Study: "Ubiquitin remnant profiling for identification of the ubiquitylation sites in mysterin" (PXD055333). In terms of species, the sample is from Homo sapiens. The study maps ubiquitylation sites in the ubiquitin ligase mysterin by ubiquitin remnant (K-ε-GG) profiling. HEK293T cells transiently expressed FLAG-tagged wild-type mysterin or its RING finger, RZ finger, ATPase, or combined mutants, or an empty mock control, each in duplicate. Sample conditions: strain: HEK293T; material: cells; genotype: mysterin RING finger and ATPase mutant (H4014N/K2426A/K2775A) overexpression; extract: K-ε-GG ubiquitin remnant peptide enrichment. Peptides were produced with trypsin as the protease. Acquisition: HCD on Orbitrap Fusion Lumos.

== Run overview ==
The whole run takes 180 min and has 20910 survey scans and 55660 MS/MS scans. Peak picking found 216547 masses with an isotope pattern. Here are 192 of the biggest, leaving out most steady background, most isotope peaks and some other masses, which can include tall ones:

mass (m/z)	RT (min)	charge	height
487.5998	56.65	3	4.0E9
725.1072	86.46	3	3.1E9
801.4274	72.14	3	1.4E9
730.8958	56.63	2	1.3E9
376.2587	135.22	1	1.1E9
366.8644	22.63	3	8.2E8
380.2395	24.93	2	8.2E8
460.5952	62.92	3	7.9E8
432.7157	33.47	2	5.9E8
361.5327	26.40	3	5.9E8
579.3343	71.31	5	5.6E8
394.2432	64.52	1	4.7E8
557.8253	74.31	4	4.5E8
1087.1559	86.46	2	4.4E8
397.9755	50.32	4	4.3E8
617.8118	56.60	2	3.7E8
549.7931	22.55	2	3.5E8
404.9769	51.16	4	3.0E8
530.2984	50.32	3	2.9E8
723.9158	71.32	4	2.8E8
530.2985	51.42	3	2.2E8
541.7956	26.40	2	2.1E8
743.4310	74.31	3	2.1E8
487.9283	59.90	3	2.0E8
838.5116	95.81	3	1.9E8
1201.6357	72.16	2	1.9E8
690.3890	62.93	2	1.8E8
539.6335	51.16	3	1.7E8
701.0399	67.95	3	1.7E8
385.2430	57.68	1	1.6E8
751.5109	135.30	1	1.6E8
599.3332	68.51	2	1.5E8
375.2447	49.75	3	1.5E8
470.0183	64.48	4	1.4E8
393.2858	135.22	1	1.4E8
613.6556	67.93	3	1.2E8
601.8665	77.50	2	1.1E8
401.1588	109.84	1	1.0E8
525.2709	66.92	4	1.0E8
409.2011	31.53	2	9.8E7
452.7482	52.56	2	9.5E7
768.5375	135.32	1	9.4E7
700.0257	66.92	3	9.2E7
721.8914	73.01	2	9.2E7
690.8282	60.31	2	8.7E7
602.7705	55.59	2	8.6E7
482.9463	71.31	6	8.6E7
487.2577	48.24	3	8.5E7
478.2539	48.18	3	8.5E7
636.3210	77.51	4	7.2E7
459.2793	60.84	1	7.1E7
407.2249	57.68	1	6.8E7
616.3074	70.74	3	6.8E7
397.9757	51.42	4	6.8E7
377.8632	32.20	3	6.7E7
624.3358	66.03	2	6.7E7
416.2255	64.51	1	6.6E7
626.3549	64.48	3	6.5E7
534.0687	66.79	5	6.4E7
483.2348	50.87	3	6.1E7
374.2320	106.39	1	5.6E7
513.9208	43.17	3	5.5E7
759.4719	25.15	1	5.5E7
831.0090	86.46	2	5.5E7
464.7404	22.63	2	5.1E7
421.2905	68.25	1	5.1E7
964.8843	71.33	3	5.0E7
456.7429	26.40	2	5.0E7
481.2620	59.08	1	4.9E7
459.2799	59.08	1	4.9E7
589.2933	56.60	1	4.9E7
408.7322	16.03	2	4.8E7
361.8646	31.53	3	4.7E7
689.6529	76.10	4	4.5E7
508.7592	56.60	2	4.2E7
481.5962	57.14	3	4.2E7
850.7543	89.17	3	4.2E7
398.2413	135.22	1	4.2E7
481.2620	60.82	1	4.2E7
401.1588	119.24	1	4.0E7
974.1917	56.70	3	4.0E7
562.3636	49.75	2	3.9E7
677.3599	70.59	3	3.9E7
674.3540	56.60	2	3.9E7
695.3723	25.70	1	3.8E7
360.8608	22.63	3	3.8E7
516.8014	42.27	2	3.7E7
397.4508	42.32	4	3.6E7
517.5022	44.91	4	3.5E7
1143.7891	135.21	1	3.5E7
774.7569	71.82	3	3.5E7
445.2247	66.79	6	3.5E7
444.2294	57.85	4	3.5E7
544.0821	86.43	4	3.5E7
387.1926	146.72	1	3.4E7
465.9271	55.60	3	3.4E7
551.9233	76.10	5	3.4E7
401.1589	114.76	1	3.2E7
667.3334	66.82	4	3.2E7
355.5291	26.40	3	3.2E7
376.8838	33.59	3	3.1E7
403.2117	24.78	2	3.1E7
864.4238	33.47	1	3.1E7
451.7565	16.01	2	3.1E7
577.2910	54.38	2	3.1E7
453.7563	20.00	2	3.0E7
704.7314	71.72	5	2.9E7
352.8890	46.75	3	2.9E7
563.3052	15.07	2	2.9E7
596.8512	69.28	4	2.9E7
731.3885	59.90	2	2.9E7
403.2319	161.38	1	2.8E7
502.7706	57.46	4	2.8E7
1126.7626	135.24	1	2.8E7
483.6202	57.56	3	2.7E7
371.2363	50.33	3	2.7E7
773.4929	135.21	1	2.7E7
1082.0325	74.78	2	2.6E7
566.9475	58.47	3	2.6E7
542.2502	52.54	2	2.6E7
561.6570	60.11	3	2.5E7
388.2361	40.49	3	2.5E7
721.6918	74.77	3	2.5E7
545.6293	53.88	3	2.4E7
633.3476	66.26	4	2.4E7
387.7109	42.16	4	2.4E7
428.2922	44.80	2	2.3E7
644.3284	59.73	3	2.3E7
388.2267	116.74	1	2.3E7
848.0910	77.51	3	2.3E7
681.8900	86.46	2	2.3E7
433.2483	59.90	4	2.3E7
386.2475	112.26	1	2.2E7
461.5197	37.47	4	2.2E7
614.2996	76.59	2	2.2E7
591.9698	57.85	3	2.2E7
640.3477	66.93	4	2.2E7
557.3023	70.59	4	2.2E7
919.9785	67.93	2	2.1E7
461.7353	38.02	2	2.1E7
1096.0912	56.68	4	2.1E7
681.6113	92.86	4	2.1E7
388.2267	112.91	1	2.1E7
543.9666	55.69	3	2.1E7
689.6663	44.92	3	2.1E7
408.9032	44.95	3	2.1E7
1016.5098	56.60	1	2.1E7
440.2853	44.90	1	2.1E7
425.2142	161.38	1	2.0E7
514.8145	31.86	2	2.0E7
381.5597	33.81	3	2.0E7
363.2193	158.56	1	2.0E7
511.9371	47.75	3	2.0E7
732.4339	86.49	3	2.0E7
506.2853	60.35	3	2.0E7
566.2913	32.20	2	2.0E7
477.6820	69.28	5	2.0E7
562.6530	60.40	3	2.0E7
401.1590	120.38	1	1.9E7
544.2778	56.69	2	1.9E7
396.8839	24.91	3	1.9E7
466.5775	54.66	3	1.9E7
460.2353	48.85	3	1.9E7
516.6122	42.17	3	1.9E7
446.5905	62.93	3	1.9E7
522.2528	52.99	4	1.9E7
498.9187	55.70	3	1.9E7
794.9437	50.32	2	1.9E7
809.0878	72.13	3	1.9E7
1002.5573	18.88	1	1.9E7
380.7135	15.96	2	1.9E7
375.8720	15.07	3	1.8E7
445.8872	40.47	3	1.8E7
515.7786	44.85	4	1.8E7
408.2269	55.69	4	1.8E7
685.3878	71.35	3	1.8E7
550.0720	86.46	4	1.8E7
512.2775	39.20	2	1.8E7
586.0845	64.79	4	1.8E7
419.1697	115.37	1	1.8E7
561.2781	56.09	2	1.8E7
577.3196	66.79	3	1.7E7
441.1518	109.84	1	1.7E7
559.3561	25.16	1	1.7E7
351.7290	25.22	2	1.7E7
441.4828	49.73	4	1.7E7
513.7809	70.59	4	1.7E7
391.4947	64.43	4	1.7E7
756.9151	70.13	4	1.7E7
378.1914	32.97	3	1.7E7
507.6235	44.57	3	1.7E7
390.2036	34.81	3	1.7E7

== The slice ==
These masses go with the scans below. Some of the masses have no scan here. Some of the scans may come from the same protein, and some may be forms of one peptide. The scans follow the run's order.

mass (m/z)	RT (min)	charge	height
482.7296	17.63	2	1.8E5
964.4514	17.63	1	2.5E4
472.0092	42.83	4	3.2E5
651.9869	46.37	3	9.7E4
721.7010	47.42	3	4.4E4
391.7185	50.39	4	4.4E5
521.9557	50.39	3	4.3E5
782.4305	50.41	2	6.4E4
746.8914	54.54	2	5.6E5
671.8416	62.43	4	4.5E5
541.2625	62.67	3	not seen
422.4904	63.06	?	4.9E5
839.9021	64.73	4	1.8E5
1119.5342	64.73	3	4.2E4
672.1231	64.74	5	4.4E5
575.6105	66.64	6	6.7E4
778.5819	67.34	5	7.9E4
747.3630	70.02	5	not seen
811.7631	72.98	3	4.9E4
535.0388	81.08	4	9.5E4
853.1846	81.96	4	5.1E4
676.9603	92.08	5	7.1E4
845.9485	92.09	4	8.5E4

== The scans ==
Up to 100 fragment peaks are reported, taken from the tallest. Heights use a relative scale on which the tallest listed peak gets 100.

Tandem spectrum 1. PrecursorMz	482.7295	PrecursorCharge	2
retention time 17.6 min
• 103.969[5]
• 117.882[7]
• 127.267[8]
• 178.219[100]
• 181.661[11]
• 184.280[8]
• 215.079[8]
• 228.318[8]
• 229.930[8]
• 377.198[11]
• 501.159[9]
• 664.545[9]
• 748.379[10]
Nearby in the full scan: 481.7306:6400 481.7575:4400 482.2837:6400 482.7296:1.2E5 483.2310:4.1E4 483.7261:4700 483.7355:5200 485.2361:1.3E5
Labelled peaks: 377.198 y3 +AMR, 748.379 y5 +EK[GG]
Top hit: SEEK[GG]AMR
Match probability: 0.90
Source protein: Pituitary tumor-transforming gene 1 protein-interacting protein (PTTG1IP, P53801)

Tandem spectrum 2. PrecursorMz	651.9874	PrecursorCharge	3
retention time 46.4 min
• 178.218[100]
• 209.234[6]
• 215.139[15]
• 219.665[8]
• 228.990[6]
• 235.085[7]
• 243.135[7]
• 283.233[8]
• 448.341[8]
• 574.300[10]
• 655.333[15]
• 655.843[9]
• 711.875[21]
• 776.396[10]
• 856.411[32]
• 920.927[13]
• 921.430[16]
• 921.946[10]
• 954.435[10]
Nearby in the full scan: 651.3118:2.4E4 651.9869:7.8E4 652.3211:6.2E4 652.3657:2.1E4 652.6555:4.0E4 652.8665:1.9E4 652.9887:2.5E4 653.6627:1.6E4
Labelled peaks: 954.435 y8, 655.333 y10^2 +K[GG]I, 711.875 y11^2 +I, 776.396 y12^2 +E, 856.411 y13^2 +C[Carbamidomethyl], 920.927 y14^2 +E, 243.135 b2 +IE, 215.139 a2, 921.430 y14^2+i
Top hit: IEC[Carbamidomethyl]EIK[GG]INHEGEVNR
Match probability: 0.99
Source protein: Histone-binding protein RBBP7 (RBBP7, Q16576)

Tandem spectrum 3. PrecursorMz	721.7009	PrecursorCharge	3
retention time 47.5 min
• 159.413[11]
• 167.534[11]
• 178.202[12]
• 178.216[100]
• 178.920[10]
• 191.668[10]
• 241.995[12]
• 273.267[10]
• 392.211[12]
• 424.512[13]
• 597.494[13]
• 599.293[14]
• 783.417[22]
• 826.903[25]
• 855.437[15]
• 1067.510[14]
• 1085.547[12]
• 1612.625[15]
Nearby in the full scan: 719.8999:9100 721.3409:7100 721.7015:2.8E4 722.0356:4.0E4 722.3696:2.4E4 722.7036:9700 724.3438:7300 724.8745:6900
Labelled peaks: 599.293 y5, 783.417 y7 +AI, 392.211 y7^2, 826.903 y14^2, 1067.510 b9
Top hit: LLFHPNC[Carbamidomethyl]GQK[GG]AAITHEGR
Match probability: 0.60
Source protein: Neuralized-like protein 4 (NEURL4, Q96JN8), if the peptide is right

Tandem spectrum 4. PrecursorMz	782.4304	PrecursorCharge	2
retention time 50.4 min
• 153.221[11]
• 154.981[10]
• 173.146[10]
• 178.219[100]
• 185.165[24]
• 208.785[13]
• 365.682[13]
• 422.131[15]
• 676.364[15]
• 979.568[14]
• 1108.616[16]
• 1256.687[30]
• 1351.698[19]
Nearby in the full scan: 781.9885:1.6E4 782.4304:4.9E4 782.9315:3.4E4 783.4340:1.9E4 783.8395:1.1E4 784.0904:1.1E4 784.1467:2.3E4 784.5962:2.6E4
Labelled peaks: 979.568 y6, 1108.616 y7 +E, 1351.698 y9 +NE, 676.364 y9^2, 185.165 a2
Top hit: VINEEYKIWK[GG]K
Match probability: 0.45
Other candidates: VINEEYK[GG]IWKK (prob. 0.40); VINEEYKIWKK[GG] (prob. 0.05)
The doubt is over which residue is modified.
Source protein: Histone-binding protein RBBP7 (RBBP7, Q16576) (or a close relative)

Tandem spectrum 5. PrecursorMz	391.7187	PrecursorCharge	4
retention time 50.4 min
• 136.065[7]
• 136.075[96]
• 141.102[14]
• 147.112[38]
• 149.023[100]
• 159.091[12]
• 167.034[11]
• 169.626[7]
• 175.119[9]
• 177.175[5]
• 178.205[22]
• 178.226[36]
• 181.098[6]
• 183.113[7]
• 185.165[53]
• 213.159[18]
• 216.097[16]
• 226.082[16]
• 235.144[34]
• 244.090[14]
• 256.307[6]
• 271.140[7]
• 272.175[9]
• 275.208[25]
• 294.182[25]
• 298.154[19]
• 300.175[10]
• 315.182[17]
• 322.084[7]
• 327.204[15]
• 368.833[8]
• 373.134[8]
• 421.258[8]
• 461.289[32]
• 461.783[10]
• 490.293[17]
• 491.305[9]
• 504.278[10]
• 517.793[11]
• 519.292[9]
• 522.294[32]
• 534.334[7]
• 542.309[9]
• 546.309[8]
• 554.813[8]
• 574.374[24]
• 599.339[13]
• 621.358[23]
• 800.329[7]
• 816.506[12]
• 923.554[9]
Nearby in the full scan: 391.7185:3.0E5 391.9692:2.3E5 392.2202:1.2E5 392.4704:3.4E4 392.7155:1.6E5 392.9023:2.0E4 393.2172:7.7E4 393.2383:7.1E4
Labelled peaks: 147.112 y1 +K, 275.208 y2 +K, 461.289 y3 +W, 574.374 y4 +I, 816.506 y5 +K[GG], 490.293 y6^2 +Y, 554.813 y7^2 +E, 213.159 b2 +VI, 327.204 b3 +N, 185.165 a2, 373.134 int(NEE), 519.292 int(YK[GG]I), 542.309 int(K[GG]IW), 136.075 immonium Y, 159.091 immonium W
Top hit: VINEEYK[GG]IWKK
Match probability: 0.99
Source protein: Histone-binding protein RBBP7 (RBBP7, Q16576) (or a close relative)

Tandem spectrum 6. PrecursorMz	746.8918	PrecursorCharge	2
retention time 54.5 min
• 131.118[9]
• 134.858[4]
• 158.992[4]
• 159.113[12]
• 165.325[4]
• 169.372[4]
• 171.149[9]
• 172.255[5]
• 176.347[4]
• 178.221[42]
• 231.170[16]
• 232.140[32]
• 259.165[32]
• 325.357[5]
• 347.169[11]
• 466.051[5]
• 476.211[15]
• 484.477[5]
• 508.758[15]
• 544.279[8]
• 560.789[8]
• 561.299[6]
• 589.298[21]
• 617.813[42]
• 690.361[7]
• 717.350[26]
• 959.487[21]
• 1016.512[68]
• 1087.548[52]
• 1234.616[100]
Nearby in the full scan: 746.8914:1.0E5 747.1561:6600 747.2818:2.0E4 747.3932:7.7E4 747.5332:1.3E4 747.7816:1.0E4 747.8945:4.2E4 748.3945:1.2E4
Labelled peaks: nothing assigned
Top hit: none found

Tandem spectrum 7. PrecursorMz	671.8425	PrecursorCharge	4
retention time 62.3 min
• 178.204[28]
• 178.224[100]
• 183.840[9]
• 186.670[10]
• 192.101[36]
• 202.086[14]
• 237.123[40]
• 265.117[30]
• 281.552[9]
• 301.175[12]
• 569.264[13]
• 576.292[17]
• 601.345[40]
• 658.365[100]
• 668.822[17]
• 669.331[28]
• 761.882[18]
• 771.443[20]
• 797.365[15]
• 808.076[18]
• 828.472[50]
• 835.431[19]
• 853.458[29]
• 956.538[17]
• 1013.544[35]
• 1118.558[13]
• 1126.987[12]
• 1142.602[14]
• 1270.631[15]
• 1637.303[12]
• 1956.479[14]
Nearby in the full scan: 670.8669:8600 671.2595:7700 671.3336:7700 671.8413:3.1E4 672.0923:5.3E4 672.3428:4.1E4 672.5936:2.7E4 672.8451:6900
Labelled peaks: 601.345 y4, 301.175 y4^2, 658.365 y5 +G, 771.443 y6 +L, 828.472 y7 +G, 956.538 y9 +GA, 1013.544 y10 +G, 1270.631 y13 +EGA, 265.117 b2 +YT, 237.123 a2
Top hit: YTPAYAHLVTPAEEGAGGAGLGPSK[GG]R
Match probability: 0.90
Source protein: Peroxisomal targeting signal 1 receptor (PEX5, P50542)

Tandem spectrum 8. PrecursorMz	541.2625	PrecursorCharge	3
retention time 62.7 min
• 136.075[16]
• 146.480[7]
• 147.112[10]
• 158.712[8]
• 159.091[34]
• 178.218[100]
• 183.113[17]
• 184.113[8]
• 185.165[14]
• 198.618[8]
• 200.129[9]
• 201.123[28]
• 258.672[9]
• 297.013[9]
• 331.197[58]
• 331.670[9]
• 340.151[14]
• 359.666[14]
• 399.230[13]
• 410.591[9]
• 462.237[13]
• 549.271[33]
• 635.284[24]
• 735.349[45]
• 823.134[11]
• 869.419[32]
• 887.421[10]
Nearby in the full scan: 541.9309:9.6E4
Labelled peaks: 147.112 y1 +K, 331.197 y3 +PS, 462.237 y4 +M, 549.271 y5 +S, 735.349 y6 +W, 887.421 b7, 359.666 y6-17^2, 340.151 b3-18, 869.419 b7-18, 201.123 a2, 159.091 immonium W
Top hit: EVEMK[GG]GVWSMPSK
Match probability: 0.90
Source protein: Palmitoyl-protein thioesterase ABHD10, mitochondrial (ABHD10, Q9NUJ1)

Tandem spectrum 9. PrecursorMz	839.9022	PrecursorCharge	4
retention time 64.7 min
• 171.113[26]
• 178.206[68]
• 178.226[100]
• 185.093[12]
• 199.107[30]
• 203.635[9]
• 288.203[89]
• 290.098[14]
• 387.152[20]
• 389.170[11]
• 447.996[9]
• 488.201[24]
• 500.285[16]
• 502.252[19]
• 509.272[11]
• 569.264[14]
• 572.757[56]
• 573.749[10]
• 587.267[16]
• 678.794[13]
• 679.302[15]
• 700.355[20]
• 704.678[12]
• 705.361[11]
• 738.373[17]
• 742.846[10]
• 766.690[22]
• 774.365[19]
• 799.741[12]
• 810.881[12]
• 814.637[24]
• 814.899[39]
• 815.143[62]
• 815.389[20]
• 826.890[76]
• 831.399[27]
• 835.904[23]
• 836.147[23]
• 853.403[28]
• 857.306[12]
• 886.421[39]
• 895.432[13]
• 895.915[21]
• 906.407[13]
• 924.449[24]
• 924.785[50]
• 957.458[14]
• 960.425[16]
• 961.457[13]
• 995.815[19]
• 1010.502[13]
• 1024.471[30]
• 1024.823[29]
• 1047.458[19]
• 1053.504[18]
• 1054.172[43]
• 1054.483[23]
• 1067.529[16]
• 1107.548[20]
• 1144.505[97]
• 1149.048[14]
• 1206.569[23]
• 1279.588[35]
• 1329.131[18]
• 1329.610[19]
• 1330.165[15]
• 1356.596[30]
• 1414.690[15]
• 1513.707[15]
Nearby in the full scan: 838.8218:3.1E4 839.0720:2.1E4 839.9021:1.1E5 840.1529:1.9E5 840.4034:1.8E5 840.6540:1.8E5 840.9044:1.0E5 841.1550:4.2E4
Labelled peaks: 288.203 y2 +LR, 500.285 y4 +PD, 774.365 y6 +C[Carbamidomethyl]N, 960.425 y8 +GE, 1047.458 y9 +S, 1144.505 y10 +P, 572.757 y10^2, 1356.596 y12 +PD, 678.794 y12^2, 742.846 y13^2 +K, 826.890 y15^2 +PA, 895.432 y16^2 +H, 1279.588 y21^2, 853.403 y21^3, 1329.131 y22^2 +V, 886.421 y22^3, 1024.471 y26^3, 1053.504 y27^3 +S, 199.107 b2 +TP, 488.201 b5 +SSD, 587.267 b6 +V, 700.355 b7 +L, 738.373 b19^3, 799.741 b21^3 +PS, 569.264 b6-18, 1206.569 b11-18, 171.113 a2, 185.093 int(PS), 290.098 int(SSD), 387.152 int(PSSD), 389.170 int(SSDV), 509.272 int(PAKPD)
Top hit: TPSSDVLVFDYTK[GG]HPAKPDPSGEC[Carbamidomethyl]NPDLR
Match probability: 0.99
Source protein: Histone-binding protein RBBP7 (RBBP7, Q16576)

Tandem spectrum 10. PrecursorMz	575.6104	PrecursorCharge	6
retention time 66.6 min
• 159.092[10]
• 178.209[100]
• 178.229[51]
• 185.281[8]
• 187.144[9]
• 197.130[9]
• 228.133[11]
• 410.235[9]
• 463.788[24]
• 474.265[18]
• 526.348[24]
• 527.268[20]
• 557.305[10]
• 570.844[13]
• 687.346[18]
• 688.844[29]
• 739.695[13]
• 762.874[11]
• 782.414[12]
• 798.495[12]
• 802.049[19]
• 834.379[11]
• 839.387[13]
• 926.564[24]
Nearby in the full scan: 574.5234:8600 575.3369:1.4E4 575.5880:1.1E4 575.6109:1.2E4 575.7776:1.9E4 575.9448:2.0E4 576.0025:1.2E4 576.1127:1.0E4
Labelled peaks: nothing assigned
Top hit: unknown

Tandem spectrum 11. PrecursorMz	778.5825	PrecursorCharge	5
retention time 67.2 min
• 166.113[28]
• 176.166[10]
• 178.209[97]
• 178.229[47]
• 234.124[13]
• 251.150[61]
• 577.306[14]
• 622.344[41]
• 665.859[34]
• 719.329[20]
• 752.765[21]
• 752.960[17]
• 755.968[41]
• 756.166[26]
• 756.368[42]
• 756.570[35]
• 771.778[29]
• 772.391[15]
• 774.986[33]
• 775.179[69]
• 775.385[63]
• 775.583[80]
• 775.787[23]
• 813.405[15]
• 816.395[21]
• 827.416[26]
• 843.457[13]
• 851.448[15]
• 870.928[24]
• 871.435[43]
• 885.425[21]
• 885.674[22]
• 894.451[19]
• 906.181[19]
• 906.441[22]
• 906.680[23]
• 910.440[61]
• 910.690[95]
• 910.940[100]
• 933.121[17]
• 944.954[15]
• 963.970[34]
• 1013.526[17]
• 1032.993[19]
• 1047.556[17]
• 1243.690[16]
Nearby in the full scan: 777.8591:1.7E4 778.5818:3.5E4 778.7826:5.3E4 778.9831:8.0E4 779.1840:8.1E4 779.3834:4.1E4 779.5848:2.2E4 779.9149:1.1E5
Labelled peaks: 166.113 y2^2 +RR, 827.416 y15^2, 870.928 y16^2 +S, 963.970 y17^2 +W, 813.405 y21^3, 755.968 y31^5, 251.150 b2 +LH, 774.986 prec-18^5, 775.179 prec-17^5, 756.166 y31^5+i, 756.368 y31^5+2i, 756.570 y31^5+3i, 775.385 prec-17^5+i, 775.583 prec-17^5+2i, 775.787 prec-17^5+3i, 871.435 y16^2+i
Top hit: LHTFESHK[GG]DEIFQVHWSPHNETILASSGTDRR
Match probability: 0.60
Source protein: Histone-binding protein RBBP7 (RBBP7, Q16576), if the peptide is right

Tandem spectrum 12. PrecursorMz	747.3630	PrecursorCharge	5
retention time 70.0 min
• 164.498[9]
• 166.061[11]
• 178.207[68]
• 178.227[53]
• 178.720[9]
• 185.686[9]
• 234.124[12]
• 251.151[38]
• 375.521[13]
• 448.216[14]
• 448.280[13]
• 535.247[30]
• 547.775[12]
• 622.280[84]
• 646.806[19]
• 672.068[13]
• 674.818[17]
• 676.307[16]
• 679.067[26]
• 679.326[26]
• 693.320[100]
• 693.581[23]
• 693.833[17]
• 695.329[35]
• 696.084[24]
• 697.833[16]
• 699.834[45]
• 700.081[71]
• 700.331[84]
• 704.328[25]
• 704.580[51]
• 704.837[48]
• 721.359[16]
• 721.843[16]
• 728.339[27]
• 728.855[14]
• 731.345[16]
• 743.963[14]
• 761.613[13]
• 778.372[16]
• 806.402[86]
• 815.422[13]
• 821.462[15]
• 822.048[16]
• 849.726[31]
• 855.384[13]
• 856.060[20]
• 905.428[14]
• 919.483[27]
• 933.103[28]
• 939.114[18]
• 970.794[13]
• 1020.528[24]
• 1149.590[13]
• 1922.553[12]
Labelled peaks: 448.216 y4, 535.247 y5 +S, 622.280 y6 +S, 693.320 y7 +A, 806.402 y8 +L, 919.483 y9 +I, 1020.528 y10 +T, 1149.590 y11 +E, 251.151 b2 +LH, 547.775 b8^2, 778.372 b18^3, 743.963 prec-17^5
Top hit: LHTFESHK[GG]DEIFQVHWSPHNETILASSGTDR
Match probability: 0.90
Source protein: Histone-binding protein RBBP7 (RBBP7, Q16576)

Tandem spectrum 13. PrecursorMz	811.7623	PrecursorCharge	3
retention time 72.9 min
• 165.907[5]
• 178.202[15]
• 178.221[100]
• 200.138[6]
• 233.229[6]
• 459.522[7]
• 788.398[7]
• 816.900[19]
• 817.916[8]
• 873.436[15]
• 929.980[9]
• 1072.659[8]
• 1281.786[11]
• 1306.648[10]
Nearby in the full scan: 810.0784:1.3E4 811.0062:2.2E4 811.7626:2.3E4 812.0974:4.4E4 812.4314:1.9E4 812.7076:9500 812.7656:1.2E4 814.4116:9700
Labelled peaks: 1306.648 y11, 788.398 y14^2 +PTA, 816.900 y15^2 +G, 873.436 y16^2 +L, 929.980 y17^2 +L
Top hit: LFNSLLLGPTASNNK[GG]TEGSSLR
Match probability: 0.60
Source protein: Lysine-specific demethylase 3B (KDM3B, Q7LBC6), if the peptide is right

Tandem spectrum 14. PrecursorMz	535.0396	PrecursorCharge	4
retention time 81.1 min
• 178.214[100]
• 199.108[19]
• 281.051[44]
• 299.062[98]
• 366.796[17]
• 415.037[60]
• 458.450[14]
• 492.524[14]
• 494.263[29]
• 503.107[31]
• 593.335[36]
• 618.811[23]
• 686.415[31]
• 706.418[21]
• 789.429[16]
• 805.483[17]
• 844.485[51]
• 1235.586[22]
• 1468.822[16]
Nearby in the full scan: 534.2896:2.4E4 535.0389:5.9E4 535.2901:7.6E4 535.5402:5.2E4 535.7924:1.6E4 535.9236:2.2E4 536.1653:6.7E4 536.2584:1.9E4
Labelled peaks: 494.263 y4, 593.335 y5 +V, 706.418 y6 +I, 805.483 y7 +V
Top hit: K[GG]GPEFTKDFAPVIVEAFK
Match probability: 0.50
Other candidates: KGPEFTK[GG]DFAPVIVEAFK (prob. 0.40)
The doubt is over which residue is modified.
Source protein: Regulation of nuclear pre-mRNA domain-containing protein 1A (RPRD1A, Q96P16)

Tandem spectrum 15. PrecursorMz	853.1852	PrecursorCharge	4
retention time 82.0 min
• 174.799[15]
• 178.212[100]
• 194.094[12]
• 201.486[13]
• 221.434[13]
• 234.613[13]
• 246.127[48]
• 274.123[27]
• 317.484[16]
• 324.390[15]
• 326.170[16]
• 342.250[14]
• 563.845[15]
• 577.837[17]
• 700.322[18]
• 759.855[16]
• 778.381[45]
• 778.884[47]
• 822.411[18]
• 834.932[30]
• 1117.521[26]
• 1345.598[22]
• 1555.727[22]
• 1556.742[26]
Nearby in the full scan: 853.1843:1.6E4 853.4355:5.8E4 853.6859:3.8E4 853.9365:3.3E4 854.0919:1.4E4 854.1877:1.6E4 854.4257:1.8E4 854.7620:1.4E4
Labelled peaks: 1117.521 y11, 1345.598 y13 +DL, 778.381 y15^2 +PL, 834.932 y16^2 +L, 274.123 b2 +C[Carbamidomethyl]L, 700.322 b11-17^2, 246.127 a2, 326.170 int(PLD), 778.884 y15^2+i
Top hit: C[Carbamidomethyl]LEN[Deamidated]GNLK[GG]EKDILVLPLDLTDTGSHEAATK
Match probability: 0.50
Other candidates: C[Carbamidomethyl]LENGN[Deamidated]LK[GG]EKDILVLPLDLTDTGSHEAATK (prob. 0.10)
Source protein: Dehydrogenase/reductase SDR family member 7 (DHRS7, Q9Y394), if the peptide is right

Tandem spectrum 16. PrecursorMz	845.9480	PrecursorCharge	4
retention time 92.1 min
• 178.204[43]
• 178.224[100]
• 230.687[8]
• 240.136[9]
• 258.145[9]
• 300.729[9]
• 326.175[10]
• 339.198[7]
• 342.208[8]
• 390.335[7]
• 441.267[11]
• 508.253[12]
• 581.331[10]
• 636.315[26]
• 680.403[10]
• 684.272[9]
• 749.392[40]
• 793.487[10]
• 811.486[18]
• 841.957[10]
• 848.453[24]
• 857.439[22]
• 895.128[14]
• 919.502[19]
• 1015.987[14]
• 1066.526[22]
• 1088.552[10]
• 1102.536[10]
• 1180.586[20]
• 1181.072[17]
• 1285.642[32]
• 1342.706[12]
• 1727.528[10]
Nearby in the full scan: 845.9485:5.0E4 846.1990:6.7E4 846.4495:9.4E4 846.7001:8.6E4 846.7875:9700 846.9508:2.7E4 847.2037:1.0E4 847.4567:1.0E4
Labelled peaks: 508.253 y4, 636.315 y5 +Q, 749.392 y6 +L, 848.453 y7 +V, 919.502 y8 +A, 581.331 y9^2 +K[GG], 1015.987 y18^2, 1066.526 y19^2 +T, 1180.586 y21^2 +DL, 1285.642 y23^2 +PL, 857.439 y23^3, 895.128 y24^3 +L, 258.145 b2 +EK, 811.486 b7, 240.136 b2-18, 680.403 b6-18, 793.487 b7-18
Top hit: EKDILVLPLDLTDTGSHEAATK[GG]AVLQEFGR
Match probability: 0.90
Source protein: Dehydrogenase/reductase SDR family member 7 (DHRS7, Q9Y394)

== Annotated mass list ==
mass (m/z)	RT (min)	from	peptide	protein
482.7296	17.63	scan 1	SEEK[GG]AMR	PTTG1IP
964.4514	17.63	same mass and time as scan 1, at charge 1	SEEK[GG]AMR	PTTG1IP
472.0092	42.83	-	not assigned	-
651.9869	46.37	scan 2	IEC[Carbamidomethyl]EIK[GG]INHEGEVNR	RBBP7
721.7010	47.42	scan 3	LLFHPNC[Carbamidomethyl]GQK[GG]AAITHEGR (uncertain)	NEURL4, if the peptide is right
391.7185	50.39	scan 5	VINEEYK[GG]IWKK	RBBP7 (or a close relative)
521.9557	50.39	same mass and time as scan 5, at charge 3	VINEEYK[GG]IWKK	RBBP7 (or a close relative)
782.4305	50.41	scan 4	VINEEYKIWK[GG]K (site uncertain)	RBBP7 (or a close relative)
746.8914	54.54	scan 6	not assigned	-
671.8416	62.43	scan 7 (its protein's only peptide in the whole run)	YTPAYAHLVTPAEEGAGGAGLGPSK[GG]R	PEX5 (rests on one peptide)
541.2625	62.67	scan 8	EVEMK[GG]GVWSMPSK	ABHD10
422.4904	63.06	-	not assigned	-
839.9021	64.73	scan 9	TPSSDVLVFDYTK[GG]HPAKPDPSGEC[Carbamidomethyl]NPDLR	RBBP7
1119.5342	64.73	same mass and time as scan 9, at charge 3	TPSSDVLVFDYTK[GG]HPAKPDPSGEC[Carbamidomethyl]NPDLR	RBBP7
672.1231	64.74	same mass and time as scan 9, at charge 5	TPSSDVLVFDYTK[GG]HPAKPDPSGEC[Carbamidomethyl]NPDLR	RBBP7
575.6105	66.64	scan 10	not assigned	-
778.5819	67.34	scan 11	LHTFESHK[GG]DEIFQVHWSPHNETILASSGTDRR (uncertain)	RBBP7, if the peptide is right
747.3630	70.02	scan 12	LHTFESHK[GG]DEIFQVHWSPHNETILASSGTDR	RBBP7
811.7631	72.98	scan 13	LFNSLLLGPTASNNK[GG]TEGSSLR (uncertain)	KDM3B, if the peptide is right
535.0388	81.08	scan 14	K[GG]GPEFTKDFAPVIVEAFK (site uncertain)	RPRD1A
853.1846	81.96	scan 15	C[Carbamidomethyl]LEN[Deamidated]GNLK[GG]EKDILVLPLDLTDTGSHEAATK (only a guess)	DHRS7, if the peptide is right
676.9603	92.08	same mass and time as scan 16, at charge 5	EKDILVLPLDLTDTGSHEAATK[GG]AVLQEFGR	DHRS7
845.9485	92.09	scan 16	EKDILVLPLDLTDTGSHEAATK[GG]AVLQEFGR	DHRS7

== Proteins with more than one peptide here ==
- Scans 2, 4, 5, 9 and 12: 4 peptides of Histone-binding protein RBBP7 (RBBP7, Q16576). These scans cover residues 15-25, 114-128, 143-171 and 309-339 of its 425 residues. 1 of the peptides could also come from a close relative. Scan 11 may belong here too.